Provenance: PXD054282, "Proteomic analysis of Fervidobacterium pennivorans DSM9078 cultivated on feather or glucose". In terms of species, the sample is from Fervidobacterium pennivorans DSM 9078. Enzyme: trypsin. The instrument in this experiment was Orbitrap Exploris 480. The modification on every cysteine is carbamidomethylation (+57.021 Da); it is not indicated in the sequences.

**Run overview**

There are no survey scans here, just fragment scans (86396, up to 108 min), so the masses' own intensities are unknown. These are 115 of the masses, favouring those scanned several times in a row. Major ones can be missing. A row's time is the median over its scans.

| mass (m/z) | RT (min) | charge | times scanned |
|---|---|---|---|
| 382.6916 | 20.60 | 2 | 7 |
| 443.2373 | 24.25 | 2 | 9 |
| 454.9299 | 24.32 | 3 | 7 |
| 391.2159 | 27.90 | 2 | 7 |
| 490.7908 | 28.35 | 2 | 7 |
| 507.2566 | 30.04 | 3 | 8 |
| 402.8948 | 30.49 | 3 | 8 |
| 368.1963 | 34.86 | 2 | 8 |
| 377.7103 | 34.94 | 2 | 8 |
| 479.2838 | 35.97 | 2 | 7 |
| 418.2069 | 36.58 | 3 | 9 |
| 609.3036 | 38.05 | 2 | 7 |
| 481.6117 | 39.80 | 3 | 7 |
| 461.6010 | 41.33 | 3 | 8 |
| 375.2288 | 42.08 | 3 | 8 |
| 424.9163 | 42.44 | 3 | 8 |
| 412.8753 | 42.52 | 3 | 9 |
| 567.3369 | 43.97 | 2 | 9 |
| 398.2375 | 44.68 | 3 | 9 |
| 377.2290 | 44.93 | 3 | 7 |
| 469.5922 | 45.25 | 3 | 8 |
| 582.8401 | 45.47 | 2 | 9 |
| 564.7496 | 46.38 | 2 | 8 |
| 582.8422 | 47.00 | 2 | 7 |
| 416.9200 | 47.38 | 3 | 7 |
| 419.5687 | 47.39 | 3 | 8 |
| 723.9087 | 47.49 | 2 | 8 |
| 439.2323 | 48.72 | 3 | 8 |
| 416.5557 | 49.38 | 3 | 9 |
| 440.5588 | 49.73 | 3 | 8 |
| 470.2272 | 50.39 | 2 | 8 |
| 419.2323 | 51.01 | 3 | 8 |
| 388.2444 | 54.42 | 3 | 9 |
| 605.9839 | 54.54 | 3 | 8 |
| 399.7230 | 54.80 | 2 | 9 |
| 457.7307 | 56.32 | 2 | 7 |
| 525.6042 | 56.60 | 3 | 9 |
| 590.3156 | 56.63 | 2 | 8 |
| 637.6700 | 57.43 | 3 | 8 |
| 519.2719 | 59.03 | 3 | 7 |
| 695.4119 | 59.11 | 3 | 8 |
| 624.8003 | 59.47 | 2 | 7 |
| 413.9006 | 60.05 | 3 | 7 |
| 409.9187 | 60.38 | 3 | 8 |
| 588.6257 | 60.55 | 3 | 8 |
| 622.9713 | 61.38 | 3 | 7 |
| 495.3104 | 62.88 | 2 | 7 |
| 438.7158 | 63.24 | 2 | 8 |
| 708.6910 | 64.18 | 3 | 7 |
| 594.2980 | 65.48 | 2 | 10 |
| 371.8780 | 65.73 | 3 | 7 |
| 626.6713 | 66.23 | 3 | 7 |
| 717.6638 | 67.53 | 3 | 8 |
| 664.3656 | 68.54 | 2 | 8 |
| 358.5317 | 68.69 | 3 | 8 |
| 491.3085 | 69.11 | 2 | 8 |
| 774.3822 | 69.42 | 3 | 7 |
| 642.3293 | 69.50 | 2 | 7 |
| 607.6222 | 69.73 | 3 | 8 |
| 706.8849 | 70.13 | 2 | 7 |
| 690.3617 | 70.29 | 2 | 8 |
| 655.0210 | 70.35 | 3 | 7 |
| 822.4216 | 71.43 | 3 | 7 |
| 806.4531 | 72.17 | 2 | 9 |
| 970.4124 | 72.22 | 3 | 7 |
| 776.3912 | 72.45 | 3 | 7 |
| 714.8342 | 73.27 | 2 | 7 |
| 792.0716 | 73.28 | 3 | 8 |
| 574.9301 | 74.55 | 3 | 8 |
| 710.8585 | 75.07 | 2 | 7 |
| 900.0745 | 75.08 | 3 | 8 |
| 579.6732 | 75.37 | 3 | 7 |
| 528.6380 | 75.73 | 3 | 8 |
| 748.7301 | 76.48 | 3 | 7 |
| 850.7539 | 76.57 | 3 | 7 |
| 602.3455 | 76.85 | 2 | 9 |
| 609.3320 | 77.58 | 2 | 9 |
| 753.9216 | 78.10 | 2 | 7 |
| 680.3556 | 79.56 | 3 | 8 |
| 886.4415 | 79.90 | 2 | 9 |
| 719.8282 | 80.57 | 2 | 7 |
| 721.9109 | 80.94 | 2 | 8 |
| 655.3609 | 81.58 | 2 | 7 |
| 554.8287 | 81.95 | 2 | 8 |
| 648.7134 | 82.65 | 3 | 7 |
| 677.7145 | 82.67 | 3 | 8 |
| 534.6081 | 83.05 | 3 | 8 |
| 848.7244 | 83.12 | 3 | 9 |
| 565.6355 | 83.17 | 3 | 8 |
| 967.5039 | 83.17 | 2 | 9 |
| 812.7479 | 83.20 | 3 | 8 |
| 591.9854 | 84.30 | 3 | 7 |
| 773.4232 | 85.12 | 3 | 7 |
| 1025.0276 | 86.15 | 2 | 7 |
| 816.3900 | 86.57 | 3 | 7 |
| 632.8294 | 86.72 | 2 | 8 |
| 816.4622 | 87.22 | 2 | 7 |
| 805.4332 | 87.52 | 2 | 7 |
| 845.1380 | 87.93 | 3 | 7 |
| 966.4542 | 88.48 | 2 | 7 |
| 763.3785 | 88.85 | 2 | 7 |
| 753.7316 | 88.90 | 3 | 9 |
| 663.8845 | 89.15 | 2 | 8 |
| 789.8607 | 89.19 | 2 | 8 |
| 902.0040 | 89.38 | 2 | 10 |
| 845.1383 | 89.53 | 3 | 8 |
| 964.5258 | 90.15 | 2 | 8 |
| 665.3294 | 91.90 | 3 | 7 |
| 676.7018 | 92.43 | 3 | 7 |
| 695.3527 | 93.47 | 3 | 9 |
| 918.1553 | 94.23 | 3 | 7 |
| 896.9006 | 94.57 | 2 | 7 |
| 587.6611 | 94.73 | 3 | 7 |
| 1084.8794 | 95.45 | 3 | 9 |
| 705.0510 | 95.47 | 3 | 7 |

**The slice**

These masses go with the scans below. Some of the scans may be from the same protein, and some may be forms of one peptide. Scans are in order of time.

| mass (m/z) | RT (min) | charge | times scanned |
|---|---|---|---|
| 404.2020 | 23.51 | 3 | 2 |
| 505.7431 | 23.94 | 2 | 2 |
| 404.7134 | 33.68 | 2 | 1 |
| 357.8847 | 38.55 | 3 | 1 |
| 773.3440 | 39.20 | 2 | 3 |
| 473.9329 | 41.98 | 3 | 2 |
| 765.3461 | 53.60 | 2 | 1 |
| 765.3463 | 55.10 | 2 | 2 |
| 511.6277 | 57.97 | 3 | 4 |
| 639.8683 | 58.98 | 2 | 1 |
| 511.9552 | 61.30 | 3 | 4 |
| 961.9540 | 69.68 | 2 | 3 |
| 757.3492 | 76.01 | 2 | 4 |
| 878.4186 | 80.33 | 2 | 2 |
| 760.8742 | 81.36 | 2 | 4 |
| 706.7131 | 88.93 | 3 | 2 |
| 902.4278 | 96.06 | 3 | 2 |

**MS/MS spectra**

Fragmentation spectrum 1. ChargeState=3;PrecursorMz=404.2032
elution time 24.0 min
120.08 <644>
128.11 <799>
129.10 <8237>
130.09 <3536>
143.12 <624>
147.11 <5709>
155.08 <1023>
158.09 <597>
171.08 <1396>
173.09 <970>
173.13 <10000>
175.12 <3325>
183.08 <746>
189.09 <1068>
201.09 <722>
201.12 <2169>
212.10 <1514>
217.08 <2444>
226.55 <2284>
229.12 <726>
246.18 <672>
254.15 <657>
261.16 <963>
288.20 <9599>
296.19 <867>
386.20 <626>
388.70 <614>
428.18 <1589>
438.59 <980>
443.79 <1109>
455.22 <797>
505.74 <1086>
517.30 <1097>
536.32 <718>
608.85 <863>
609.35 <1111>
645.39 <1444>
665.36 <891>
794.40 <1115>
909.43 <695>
Ranking: {"SITDEEFKNK": "99%"}
Fragment ions:
imm. F	120.08
y_1-H2O	129.10
y_1-NH3	130.09
y_1	147.11
a_2	173.13
b_2	201.12
y_2	261.16
y_6-H2O^2+	388.70
y_7^2+	455.22
y_8^2+	505.74
y_4	536.32
y_5	665.36
y_6	794.40
y_7	909.43

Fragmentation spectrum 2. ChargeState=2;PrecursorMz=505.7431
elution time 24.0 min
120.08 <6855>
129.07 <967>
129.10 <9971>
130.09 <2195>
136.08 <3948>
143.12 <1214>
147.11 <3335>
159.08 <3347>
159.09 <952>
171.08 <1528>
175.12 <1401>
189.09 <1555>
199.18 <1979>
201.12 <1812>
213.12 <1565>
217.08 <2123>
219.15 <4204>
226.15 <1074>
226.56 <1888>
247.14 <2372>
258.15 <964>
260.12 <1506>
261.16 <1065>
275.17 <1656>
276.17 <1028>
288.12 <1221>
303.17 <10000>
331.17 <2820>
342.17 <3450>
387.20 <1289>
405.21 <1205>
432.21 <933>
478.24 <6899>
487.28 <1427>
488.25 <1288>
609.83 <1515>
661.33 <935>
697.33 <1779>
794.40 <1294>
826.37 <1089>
Ranking: {"TDEEFKNK": "35%"}
Fragment ions:
imm. F	120.08
y_1-H2O	129.10
y_1-NH3	130.09
y_1	147.11
a_2	189.09
b_2	217.08
y_2	261.16
y_6	794.40

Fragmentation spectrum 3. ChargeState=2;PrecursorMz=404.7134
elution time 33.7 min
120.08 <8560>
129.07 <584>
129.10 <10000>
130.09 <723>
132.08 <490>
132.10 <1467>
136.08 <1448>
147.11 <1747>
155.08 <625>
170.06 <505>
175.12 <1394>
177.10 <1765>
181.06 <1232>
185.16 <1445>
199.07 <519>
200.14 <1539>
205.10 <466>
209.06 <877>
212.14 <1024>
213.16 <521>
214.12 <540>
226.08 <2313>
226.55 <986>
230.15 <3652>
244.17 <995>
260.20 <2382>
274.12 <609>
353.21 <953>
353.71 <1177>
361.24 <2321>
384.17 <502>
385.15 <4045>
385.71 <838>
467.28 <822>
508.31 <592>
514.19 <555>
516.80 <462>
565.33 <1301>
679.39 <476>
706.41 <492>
Ranking: {"ENGFTKI": "99%"}
Fragment ions:
imm. F	120.08
y_1	132.10
b_2-H2O	226.08
y_2	260.20
y_3	361.24
y_4	508.31
y_5	565.33
y_6	679.39

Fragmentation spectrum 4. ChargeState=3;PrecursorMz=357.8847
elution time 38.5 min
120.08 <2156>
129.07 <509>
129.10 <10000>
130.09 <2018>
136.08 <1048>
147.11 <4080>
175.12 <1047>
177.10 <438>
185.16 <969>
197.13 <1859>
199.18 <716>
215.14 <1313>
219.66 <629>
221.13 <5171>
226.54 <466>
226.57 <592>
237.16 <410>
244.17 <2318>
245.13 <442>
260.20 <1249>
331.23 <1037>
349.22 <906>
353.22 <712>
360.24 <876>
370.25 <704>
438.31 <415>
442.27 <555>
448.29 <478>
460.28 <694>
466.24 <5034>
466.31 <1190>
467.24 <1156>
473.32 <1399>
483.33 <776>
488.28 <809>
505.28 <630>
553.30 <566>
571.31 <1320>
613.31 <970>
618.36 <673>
Ranking: {"ELKIQEALK": "99%"}
Fragment ions:
y_1-H2O	129.10
y_1-NH3	130.09
y_1	147.11
a_2	215.14
y_2	260.20
y_3	331.23
b_3-H2O	353.22
int KIQ	370.25
y_4-H2O	442.27
y_4	460.28
b_4-H2O	466.31
int LKIQ	483.33
y_5-NH3	571.31

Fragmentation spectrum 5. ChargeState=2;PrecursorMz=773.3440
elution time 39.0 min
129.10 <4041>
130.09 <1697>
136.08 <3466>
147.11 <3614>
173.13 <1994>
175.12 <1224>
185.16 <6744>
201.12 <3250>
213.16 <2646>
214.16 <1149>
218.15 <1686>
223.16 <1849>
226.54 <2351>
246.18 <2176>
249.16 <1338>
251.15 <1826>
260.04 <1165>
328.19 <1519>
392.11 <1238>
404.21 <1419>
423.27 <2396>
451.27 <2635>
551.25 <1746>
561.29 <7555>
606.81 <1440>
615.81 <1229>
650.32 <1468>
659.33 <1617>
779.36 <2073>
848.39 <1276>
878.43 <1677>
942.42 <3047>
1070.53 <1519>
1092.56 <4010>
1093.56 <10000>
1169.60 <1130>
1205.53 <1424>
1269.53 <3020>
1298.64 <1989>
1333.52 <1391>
Ranking: {"VLDEM[Oxidation]YEVM[Oxidation]GEAK": "99%"}
Fragment ions:
y_1-H2O	129.10
y_1-NH3	130.09
imm. Y	136.08
y_1	147.11
a_2	185.16
y_2-NH3	201.12
b_2	213.16
y_2	218.15
b_3	328.19
int DEM[Oxidation]	392.11
y_4	404.21
y_5	551.25
y_6	650.32
y_7	779.36
y_8-CH4SO	878.43
y_8	942.42
y_11-CH4SO	1269.53
y_11	1333.52

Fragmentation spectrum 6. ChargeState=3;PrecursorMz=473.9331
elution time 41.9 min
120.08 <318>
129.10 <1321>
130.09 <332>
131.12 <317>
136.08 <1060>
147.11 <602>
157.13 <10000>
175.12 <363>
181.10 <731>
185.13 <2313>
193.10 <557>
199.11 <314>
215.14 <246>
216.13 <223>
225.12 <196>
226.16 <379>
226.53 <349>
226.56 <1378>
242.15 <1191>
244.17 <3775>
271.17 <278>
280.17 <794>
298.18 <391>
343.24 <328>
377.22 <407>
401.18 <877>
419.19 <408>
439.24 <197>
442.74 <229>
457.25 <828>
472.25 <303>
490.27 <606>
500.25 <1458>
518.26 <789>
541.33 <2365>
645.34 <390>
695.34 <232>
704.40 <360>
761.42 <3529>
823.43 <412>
Ranking: {"IQELIKENGFTK": "90%"}
Fragment ions:
imm. F	120.08
y_1-H2O	129.10
y_1-NH3	130.09
y_1	147.11
b_2-NH3	225.12
b_2	242.15
y_3-H2O	377.22
y_11-NH3^2+	645.34
y_6	695.34
y_7	823.43

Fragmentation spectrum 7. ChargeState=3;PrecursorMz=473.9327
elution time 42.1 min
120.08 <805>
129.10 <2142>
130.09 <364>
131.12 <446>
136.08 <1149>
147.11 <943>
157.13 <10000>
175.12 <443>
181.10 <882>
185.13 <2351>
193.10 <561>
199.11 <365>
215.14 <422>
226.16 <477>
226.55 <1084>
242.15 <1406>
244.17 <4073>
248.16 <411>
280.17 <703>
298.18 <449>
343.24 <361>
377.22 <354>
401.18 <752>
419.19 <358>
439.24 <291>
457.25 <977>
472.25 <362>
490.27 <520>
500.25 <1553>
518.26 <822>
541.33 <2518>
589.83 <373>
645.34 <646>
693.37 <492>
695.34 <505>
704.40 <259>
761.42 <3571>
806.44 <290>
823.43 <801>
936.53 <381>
Same precursor as scan 6 and at about the same time. The peaks in common include scan 6's b_2, y_1, y_6 and y_7.
Ranking: {"IQELIKENGFTK": "99%"}
Fragment ions:
imm. F	120.08
y_1-H2O	129.10
y_1-NH3	130.09
y_1	147.11
b_2	242.15
y_2	248.16
y_3-H2O	377.22
y_10^2+	589.83
y_11-NH3^2+	645.34
y_6	695.34
y_7	823.43
y_8	936.53

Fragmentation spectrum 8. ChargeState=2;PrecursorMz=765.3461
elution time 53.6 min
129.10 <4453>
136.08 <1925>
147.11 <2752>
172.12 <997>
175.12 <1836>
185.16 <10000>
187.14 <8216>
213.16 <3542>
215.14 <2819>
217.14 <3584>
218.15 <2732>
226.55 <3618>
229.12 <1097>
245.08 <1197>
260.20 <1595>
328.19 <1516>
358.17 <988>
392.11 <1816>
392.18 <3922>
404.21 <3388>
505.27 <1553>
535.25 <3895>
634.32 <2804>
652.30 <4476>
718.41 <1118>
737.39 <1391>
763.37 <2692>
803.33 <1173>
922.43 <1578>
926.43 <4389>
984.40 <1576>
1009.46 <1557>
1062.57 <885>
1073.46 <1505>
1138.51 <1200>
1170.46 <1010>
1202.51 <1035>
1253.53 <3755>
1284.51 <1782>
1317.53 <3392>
Compared with scan 5, this peptide measures about 16.00 Da lighter. Recurring here: scan 5's b_2, b_3, y_1, y_2 and y_4. Shifted by that mass: scan 5's y_5 to 535.25, y_6 to 634.32, y_7 to 763.37, y_8 to 926.43, y_11 to 1317.53.
Ranking: {"VLDEM[Oxidation]YEVMGEAK": "99%"}
Fragment ions:
y_1-H2O	129.10
imm. Y	136.08
y_1	147.11
a_2	185.16
b_2	213.16
y_2	218.15
int LD	229.12
int DE	245.08
b_3	328.19
int DEM[Oxidation]	392.11
int YEV	392.18
y_4	404.21
y_5	535.25
y_6	634.32
y_7	763.37
y_8	926.43
y_9-CH4SO	1009.46
y_9	1073.46
y_10-CH4SO	1138.51
y_10	1202.51
y_11-CH4SO	1253.53
y_11	1317.53

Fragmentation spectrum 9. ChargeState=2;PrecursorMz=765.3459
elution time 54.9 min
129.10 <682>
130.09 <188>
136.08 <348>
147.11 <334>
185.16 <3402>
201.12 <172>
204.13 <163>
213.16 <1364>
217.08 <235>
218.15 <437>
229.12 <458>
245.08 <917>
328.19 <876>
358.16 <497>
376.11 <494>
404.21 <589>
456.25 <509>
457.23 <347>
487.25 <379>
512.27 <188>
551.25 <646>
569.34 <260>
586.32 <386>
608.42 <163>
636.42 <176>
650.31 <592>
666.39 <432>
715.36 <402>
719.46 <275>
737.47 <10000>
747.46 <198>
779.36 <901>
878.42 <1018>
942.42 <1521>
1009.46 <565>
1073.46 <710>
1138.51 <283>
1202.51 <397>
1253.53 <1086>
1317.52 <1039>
Same precursor as scan 8. A modification may sit on another residue here, which would move the fragments between the two sites. Shared peaks include scan 8's b_2, b_3, y_1, y_2, y_4, y_9, y_10 and y_11.
Ranking: {"VLDEMYEVM[Oxidation]GEAK": "99%"}
Fragment ions:
y_1-H2O	129.10
y_1-NH3	130.09
imm. Y	136.08
y_1	147.11
a_2	185.16
y_2-NH3	201.12
b_2	213.16
int DE-CO	217.08
y_2	218.15
int LD	229.12
int DE	245.08
b_3	328.19
int LDE	358.16
int DEM	376.11
y_4	404.21
b_4	457.23
y_5-CH4SO	487.25
y_5	551.25
y_6-CH4SO	586.32
y_6	650.31
y_7-CH4SO	715.36
y_7	779.36
y_8-CH4SO	878.42
y_8	942.42
y_9-CH4SO	1009.46
y_9	1073.46
y_10-CH4SO	1138.51
y_10	1202.51
y_11-CH4SO	1253.53
y_11	1317.52

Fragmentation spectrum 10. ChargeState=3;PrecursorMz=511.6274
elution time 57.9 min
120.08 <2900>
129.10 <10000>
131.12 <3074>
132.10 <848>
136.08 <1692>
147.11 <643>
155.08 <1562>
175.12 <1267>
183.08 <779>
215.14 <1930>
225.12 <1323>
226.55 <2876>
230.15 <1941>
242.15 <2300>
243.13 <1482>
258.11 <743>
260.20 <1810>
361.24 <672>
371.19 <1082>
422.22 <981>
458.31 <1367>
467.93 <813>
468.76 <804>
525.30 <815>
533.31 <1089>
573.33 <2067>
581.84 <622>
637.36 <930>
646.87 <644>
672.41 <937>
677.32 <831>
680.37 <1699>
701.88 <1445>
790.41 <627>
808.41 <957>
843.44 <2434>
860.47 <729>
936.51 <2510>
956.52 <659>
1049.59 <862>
Compared with scan 6, the neutral mass is about 113.08 Da heavier. The peaks in common include that scan's b_2. Moved by the same mass: that scan's y_1 to 260.20 (y_2 here), y_6 to 808.41 (y_7 here), y_7 to 936.51 (y_8 here).
Ranking: {"IQELIKENGFTKI": "99%"}
Fragment ions:
imm. F	120.08
y_1	132.10
b_2-NH3	225.12
b_2	242.15
y_2	260.20
y_3	361.24
b_3	371.19
y_8^2+	468.76
y_9^2+	525.30
y_10-NH3^2+	573.33
y_10^2+	581.84
y_11-H2O^2+	637.36
y_12-NH3^2+	701.88
y_7-H2O	790.41
y_7	808.41
y_8	936.51
y_9	1049.59
Probably co-isolated: EANDFIYFETKR [z=3] - y_1 175.12, y_4 533.31, y_5 680.37, y_6 843.44, y_7 956.52

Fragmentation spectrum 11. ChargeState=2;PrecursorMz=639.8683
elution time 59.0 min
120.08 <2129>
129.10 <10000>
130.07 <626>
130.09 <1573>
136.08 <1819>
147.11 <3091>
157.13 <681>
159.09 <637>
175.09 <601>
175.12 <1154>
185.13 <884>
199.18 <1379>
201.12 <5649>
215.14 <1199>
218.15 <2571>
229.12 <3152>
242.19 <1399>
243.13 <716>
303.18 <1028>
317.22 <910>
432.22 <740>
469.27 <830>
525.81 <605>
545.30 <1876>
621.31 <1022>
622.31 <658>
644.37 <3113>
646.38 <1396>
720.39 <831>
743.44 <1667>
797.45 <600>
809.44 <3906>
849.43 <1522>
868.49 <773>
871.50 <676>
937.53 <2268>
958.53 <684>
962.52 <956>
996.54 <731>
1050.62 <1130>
Ranking: {"DILKYSEIVAK": "99%"}
Fragment ions:
y_1-H2O	129.10
y_1-NH3	130.09
imm. Y	136.08
y_1	147.11
a_2	201.12
int EI-CO	215.14
y_2	218.15
b_2	229.12
int LK	242.19
int EI	243.13
y_3	317.22
y_8^2+	469.27
y_9^2+	525.81
y_6	646.38
b_6	720.39
y_7	809.44
y_8	937.53
b_8	962.52
y_9	1050.62
Probably co-isolated: FKKLEDSLSQVVLEQR [z=3] - y_1 175.12, y_2 303.18, y_3 432.22, y_4 545.30, y_5 644.37, y_6 743.44, y_7 871.50, y_8 958.53

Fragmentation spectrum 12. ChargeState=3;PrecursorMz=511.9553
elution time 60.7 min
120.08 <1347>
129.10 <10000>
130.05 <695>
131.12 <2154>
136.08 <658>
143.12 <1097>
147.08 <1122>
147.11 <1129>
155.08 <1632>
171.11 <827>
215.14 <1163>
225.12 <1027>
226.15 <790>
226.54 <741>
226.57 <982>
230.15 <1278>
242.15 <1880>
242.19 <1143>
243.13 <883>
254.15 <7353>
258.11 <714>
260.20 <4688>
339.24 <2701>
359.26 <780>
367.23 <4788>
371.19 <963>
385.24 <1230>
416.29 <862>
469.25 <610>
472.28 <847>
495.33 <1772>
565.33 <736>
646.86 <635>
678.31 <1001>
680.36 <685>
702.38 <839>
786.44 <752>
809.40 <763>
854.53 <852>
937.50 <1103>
Compared with scan 10, this peptide measures about 0.98 Da heavier. The peaks in common include that scan's b_2, b_3 and y_2. Moved by the same mass, divided by the ion's charge: scan 10's y_7 to 809.40, y_8 to 937.50, y_8^2+ to 469.25.
Ranking: {"IQELIKEN[Deamidated]GFTKI": "99%"}
Fragment ions:
imm. F	120.08
b_2-NH3	225.12
b_2	242.15
y_2-H2O	242.19
y_2	260.20
b_3	371.19
y_8^2+	469.25
y_5	565.33
y_11^2+	646.86
y_6	680.36
y_12-NH3^2+	702.38
y_7	809.40
y_8	937.50

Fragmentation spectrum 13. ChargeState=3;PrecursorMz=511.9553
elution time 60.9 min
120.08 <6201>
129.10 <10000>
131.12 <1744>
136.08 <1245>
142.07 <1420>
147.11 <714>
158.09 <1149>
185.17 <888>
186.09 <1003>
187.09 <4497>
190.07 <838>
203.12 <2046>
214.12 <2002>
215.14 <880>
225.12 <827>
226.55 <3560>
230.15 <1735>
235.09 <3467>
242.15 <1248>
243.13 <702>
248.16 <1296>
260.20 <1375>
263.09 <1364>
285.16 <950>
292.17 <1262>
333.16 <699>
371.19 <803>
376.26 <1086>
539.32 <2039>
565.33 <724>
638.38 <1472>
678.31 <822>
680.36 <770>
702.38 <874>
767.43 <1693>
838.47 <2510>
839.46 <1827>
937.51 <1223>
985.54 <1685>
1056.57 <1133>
Same precursor as scan 12 and at about the same time. The peaks in common include that scan's b_2, b_3, y_2, y_5, y_6 and y_8.
Ranking: {"IQELIKEN[Deamidated]GFTKI": "90%"}
Fragment ions:
imm. F	120.08
b_2-NH3	225.12
b_2	242.15
y_2	260.20
b_3	371.19
y_5	565.33
y_6	680.36
y_12-NH3^2+	702.38
prec^2+	767.43
y_8	937.51

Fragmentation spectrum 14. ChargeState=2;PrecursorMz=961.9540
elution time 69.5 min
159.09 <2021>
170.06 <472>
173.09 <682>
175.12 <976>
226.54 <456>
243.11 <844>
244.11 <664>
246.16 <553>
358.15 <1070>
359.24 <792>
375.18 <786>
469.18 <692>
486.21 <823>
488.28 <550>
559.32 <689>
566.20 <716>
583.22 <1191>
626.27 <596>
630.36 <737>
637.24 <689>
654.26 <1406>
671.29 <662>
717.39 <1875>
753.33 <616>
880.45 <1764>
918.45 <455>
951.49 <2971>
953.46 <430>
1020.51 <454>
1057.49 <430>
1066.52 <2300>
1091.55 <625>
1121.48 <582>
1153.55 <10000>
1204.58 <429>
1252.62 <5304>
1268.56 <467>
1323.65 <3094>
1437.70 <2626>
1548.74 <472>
Ranking: {"WGNQNAVSDAYSAAELAR": "99%"}
Fragment ions:
imm. W	159.09
y_1	175.12
int NQ	243.11
b_2	244.11
y_2	246.16
b_3	358.15
y_3	359.24
b_4-NH3	469.18
b_4	486.21
y_4	488.28
y_5	559.32
b_5-NH3	583.22
y_6	630.36
b_6-NH3	654.26
b_6	671.29
y_7	717.39
b_7-NH3	753.33
y_8	880.45
y_9	951.49
y_10	1066.52
y_11	1153.55
y_12	1252.62
y_13	1323.65
y_14	1437.70
y_15-NH3	1548.74

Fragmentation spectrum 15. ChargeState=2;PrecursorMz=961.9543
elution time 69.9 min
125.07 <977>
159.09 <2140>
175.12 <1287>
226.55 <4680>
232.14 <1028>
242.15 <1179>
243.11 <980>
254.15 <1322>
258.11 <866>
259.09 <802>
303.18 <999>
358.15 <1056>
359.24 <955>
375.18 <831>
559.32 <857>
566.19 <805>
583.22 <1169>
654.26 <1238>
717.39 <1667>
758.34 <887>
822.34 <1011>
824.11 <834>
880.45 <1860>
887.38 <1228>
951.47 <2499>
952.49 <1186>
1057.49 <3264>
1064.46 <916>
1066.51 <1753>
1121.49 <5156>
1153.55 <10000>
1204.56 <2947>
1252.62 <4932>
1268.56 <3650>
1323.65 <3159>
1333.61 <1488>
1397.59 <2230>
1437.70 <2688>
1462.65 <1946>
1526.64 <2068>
Same precursor as scan 14 and at about the same time. Shared peaks include scan 14's y_5, y_7, y_8, y_10, y_11, y_12, y_13 and y_14.
Ranking: {"WGNQNAVSDAYSAAELAR": "99%"}
Fragment ions:
imm. W	159.09
y_1	175.12
int NQ	243.11
b_3	358.15
y_3	359.24
y_5	559.32
b_5-NH3	583.22
b_6-NH3	654.26
y_7	717.39
y_8	880.45
y_10	1066.51
y_11	1153.55
y_12	1252.62
y_13	1323.65
y_14	1437.70

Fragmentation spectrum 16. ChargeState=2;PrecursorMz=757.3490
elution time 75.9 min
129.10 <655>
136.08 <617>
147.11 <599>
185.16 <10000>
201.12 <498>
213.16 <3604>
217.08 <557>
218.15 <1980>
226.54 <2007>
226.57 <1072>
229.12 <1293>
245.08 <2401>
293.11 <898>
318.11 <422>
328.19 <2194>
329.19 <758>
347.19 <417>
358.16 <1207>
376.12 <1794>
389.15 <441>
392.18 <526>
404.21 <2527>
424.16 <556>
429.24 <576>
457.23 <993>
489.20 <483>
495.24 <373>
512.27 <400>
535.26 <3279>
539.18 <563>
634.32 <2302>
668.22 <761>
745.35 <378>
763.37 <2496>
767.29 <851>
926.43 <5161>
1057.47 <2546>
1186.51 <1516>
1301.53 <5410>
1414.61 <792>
Relative to scan 9, the neutral mass is about 15.99 Da lighter. The peaks in common include scan 9's b_2, b_3, b_4, y_1, y_2 and y_4. Moved by the same mass: scan 9's y_5 to 535.26, y_6 to 634.32, y_7 to 763.37, y_8 to 926.43, y_9 to 1057.47.
Ranking: {"VLDEMYEVMGEAK": "99%"}
Fragment ions:
y_1-H2O	129.10
imm. Y	136.08
y_1	147.11
a_2	185.16
y_2-NH3	201.12
b_2	213.16
int DE-CO	217.08
y_2	218.15
int LD	229.12
int DE	245.08
int YE	293.11
int MGE	318.11
b_3	328.19
y_3-H2O	329.19
y_3	347.19
int LDE	358.16
int DEM	376.12
int MGEA	389.15
int YEV	392.18
y_4	404.21
int EMY	424.16
a_4	429.24
b_4	457.23
int LDEM	489.20
y_5	535.26
int DEMY	539.18
y_6	634.32
y_7-H2O	745.35
y_7	763.37
y_8	926.43
y_9	1057.47
y_10	1186.51
y_11	1301.53
y_12	1414.61

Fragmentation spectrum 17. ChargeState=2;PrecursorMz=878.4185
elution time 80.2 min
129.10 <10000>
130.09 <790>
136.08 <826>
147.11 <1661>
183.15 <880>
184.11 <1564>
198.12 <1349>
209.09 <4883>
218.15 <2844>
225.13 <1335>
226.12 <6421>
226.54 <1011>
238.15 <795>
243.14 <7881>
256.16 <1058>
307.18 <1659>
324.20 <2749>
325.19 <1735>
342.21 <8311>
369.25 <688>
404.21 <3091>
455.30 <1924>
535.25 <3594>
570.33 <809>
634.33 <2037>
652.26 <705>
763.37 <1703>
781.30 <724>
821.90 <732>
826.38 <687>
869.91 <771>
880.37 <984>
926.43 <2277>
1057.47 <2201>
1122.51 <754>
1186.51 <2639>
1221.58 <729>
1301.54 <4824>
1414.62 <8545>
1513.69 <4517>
Relative to scan 16, the neutral mass is about 242.14 Da heavier. Recurring here: that scan's y_5, y_6, y_7, y_8, y_9, y_10, y_11 and y_12. Moved by the same mass: scan 16's b_2 to 455.30 (b_4 here), b_3 to 570.33 (b_5 here).
Ranking: {"NKVLDEMYEVMGEAK": "99%"}
Fragment ions:
y_1-H2O	129.10
y_1-NH3	130.09
imm. Y	136.08
y_1	147.11
y_2	218.15
b_2-H2O	225.13
b_2-NH3	226.12
b_2	243.14
b_3-H2O	324.20
b_3-NH3	325.19
b_3	342.21
y_4	404.21
b_4	455.30
y_5	535.25
b_5	570.33
y_6	634.33
y_7	763.37
prec-NH3^2+	869.91
y_8	926.43
y_9	1057.47
b_9	1122.51
y_10	1186.51
b_10	1221.58
y_11	1301.54
y_12	1414.62
y_13	1513.69

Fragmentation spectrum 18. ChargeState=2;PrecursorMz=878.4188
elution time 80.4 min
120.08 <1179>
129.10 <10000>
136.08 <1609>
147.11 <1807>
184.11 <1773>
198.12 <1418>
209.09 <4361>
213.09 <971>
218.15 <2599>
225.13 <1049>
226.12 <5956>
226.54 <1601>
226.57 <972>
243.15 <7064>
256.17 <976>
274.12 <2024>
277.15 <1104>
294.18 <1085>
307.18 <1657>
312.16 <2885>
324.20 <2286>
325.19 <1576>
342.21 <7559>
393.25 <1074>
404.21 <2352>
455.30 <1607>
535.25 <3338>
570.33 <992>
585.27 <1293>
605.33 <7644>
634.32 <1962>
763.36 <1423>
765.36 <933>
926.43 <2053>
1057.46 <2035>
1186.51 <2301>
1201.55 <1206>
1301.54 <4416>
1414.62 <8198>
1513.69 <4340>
The same precursor as scan 17 and at about the same time. The peaks in common include scan 17's y_6, y_7, y_8, y_9, y_10, y_11, y_12 and y_13.
Ranking: {"NKVLDEMYEVMGEAK": "99%"}
Fragment ions:
y_1-H2O	129.10
imm. Y	136.08
y_1	147.11
y_2	218.15
b_2-H2O	225.13
b_2-NH3	226.12
b_2	243.15
b_3-H2O	324.20
b_3-NH3	325.19
b_3	342.21
y_4	404.21
b_4	455.30
y_5	535.25
b_5	570.33
y_6	634.32
y_7	763.36
y_8	926.43
y_9	1057.46
y_10	1186.51
y_11	1301.54
y_12	1414.62
y_13	1513.69

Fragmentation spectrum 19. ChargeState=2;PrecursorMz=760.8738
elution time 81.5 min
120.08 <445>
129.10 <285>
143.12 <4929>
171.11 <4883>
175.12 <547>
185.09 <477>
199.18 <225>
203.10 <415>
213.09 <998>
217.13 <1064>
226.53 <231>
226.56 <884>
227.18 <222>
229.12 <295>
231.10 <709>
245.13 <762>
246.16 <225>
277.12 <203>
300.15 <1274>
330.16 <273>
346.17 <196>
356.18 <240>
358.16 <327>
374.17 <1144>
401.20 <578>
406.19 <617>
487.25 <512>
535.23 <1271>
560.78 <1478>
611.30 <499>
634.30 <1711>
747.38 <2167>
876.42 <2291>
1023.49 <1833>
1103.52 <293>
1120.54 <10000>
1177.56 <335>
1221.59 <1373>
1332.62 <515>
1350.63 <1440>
Ranking: {"AVETPFELVECAR": "99%"}
Fragment ions:
imm. F	120.08
a_2	143.12
b_2	171.11
y_1	175.12
int ET-CO	203.10
int ET-H2O	213.09
int PF-CO	217.13
int VE	229.12
int ET	231.10
int PF	245.13
y_2	246.16
int FE	277.12
b_3	300.15
int VET	330.16
int PFE	374.17
b_4	401.20
y_3	406.19
int PFEL	487.25
y_4	535.23
y_9^2+	560.78
y_10^2+	611.30
y_5	634.30
y_6	747.38
y_7	876.42
y_8	1023.49
y_9-NH3	1103.52
y_9	1120.54
y_10	1221.59
y_11-H2O	1332.62
y_11	1350.63

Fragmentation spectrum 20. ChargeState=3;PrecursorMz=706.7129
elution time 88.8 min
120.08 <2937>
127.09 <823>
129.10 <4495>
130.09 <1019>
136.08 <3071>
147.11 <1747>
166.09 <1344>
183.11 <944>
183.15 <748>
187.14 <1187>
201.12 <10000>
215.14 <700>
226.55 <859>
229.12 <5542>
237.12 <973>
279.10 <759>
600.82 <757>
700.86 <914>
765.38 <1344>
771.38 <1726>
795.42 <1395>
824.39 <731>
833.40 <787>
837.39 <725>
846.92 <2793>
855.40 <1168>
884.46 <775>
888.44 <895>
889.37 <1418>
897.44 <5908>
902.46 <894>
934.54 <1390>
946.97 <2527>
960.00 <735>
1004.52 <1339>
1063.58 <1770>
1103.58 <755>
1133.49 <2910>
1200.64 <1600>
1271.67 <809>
Ranking: {"KAVETPFELVECARDILK": "90%"}
Fragment ions:
imm. F	120.08
y_1-H2O	129.10
y_1-NH3	130.09
y_1	147.11
b_2-NH3	183.11
y_3^2+	187.14
y_13^2+	795.42
b_8	902.46
y_16^2+	960.00
y_8	1004.52
y_9	1103.58

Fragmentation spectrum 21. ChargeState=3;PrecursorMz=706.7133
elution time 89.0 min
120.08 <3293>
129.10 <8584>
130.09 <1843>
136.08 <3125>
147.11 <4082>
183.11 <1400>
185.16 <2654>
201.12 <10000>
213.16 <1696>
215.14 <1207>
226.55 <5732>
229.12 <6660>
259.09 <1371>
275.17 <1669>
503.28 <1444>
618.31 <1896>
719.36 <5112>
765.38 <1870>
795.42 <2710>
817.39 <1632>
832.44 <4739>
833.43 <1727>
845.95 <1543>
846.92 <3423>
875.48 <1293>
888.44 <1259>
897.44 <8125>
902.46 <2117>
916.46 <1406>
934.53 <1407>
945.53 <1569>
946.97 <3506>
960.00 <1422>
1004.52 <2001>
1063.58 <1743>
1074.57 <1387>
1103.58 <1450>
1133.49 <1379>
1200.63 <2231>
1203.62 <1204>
Same precursor as scan 20 and at about the same time. Shared peaks include that scan's b_8, y_1, y_8, y_9, y_13^2+ and y_16^2+.
Ranking: {"KAVETPFELVECARDILK": "90%"}
Fragment ions:
imm. F	120.08
y_1-H2O	129.10
y_1-NH3	130.09
y_1	147.11
b_2-NH3	183.11
y_13^2+	795.42
y_14^2+	845.95
y_7	875.48
b_8	902.46
y_16^2+	960.00
y_8	1004.52
y_9	1103.58
Probably co-isolated: IVQSCTQVEEILTDVEGAK [z=3] - b_2 213.16, y_3 275.17, y_5 503.28, y_6 618.31, y_7 719.36, y_8 832.44, y_9 945.53, y_10 1074.57, y_11 1203.62

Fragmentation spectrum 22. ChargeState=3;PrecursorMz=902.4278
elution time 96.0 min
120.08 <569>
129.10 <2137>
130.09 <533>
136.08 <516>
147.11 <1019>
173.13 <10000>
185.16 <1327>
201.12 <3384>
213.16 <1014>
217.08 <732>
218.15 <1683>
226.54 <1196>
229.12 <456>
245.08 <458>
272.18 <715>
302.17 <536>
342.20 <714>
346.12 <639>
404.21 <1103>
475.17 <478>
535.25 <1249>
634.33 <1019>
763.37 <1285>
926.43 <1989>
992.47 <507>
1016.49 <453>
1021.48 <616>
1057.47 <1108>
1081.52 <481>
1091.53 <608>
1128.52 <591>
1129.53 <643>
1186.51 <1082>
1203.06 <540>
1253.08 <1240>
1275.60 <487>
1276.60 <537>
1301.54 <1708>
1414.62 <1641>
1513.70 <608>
Relative to scan 18, this peptide measures about 949.44 Da heavier. Shared peaks include that scan's y_6, y_7, y_8, y_9, y_10, y_11, y_12 and y_13.
Ranking: {"SITDEEFKNKVLDEMYEVMGEAK": "99%"}
Fragment ions:
imm. F	120.08
y_1-H2O	129.10
y_1-NH3	130.09
imm. Y	136.08
y_1	147.11
a_2	173.13
int VL-CO	185.16
b_2	201.12
int VL	213.16
int TD	217.08
y_2	218.15
int LD	229.12
int DE	245.08
b_3	302.17
int TDE	346.12
y_4	404.21
int TDEE	475.17
y_5	535.25
y_6	634.33
y_7	763.37
y_8	926.43
y_9	1057.47
y_10	1186.51
y_21^2+	1253.08
y_11	1301.54
y_12	1414.62
y_13	1513.70

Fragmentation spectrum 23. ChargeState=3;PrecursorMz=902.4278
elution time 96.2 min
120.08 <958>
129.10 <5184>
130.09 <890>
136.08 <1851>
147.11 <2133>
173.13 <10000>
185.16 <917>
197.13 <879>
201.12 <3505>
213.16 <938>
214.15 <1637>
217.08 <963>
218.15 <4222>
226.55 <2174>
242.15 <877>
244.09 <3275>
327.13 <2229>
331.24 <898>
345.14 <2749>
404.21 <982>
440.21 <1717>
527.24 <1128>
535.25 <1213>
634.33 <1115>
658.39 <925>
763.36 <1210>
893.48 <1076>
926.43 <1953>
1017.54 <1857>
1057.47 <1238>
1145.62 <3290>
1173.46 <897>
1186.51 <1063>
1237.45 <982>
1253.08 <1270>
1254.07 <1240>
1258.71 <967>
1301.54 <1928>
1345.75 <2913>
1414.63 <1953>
Same precursor as scan 22 and at about the same time. The peaks in common include that scan's y_6, y_7, y_8, y_9, y_10, y_11, y_12 and y_21^2+.
Ranking: {"SITDEEFKNKVLDEMYEVMGEAK": "99%"}
Fragment ions:
imm. F	120.08
y_1-H2O	129.10
y_1-NH3	130.09
imm. Y	136.08
y_1	147.11
a_2	173.13
int VL-CO	185.16
b_2	201.12
int VL	213.16
int TD	217.08
y_2	218.15
y_4	404.21
y_5	535.25
y_6	634.33
y_7	763.36
y_8	926.43
y_9	1057.47
y_10	1186.51
y_21^2+	1253.08
y_11	1301.54
y_12	1414.63

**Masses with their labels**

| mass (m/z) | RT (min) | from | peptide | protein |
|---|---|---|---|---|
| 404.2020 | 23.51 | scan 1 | SITDEEFKNK | Methenyl tetrahydrofolate cyclohydrolase (H9UDC1) |
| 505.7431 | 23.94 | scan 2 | TDEEFKNK (only a guess) | Methenyl tetrahydrofolate cyclohydrolase (H9UDC1), if the peptide is right |
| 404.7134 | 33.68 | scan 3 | ENGFTKI | Methenyl tetrahydrofolate cyclohydrolase (H9UDC1) |
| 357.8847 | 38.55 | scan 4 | ELKIQEALK | Methenyl tetrahydrofolate cyclohydrolase (H9UDC1) |
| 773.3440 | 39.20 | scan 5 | VLDEM[Oxidation]YEVM[Oxidation]GEAK | Methenyl tetrahydrofolate cyclohydrolase (H9UDC1) |
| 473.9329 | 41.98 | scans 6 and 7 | IQELIKENGFTK | Methenyl tetrahydrofolate cyclohydrolase (H9UDC1) |
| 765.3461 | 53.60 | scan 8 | VLDEM[Oxidation]YEVMGEAK | Methenyl tetrahydrofolate cyclohydrolase (H9UDC1) |
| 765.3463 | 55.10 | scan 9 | VLDEMYEVM[Oxidation]GEAK | Methenyl tetrahydrofolate cyclohydrolase (H9UDC1) |
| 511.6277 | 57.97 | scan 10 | IQELIKENGFTKI | Methenyl tetrahydrofolate cyclohydrolase (H9UDC1) |
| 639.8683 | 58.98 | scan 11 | DILKYSEIVAK | Methenyl tetrahydrofolate cyclohydrolase (H9UDC1) |
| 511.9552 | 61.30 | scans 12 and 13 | IQELIKEN[Deamidated]GFTKI | Methenyl tetrahydrofolate cyclohydrolase (H9UDC1) |
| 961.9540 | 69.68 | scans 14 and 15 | WGNQNAVSDAYSAAELAR | Methenyl tetrahydrofolate cyclohydrolase (H9UDC1) |
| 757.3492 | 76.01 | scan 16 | VLDEMYEVMGEAK | Methenyl tetrahydrofolate cyclohydrolase (H9UDC1) |
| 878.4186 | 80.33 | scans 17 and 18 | NKVLDEMYEVMGEAK | Methenyl tetrahydrofolate cyclohydrolase (H9UDC1) |
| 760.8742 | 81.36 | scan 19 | AVETPFELVECAR | Methenyl tetrahydrofolate cyclohydrolase (H9UDC1) |
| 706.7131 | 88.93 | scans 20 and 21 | KAVETPFELVECARDILK | Methenyl tetrahydrofolate cyclohydrolase (H9UDC1) |
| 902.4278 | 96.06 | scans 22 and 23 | SITDEEFKNKVLDEMYEVMGEAK | Methenyl tetrahydrofolate cyclohydrolase (H9UDC1) |

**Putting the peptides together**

- Scans 1, 3, 4, 5, 6, 7, 8, 9, 10, 11, 12, 13, 14, 15, 16, 17, 18, 19, 20, 21, 22 and 23: 12 peptides of Methenyl tetrahydrofolate cyclohydrolase (Ferpe_1443, H9UDC1). These scans cover residues 103-154, 170-192 and 198-210 of its 210 residues. Scan 2 may belong here too.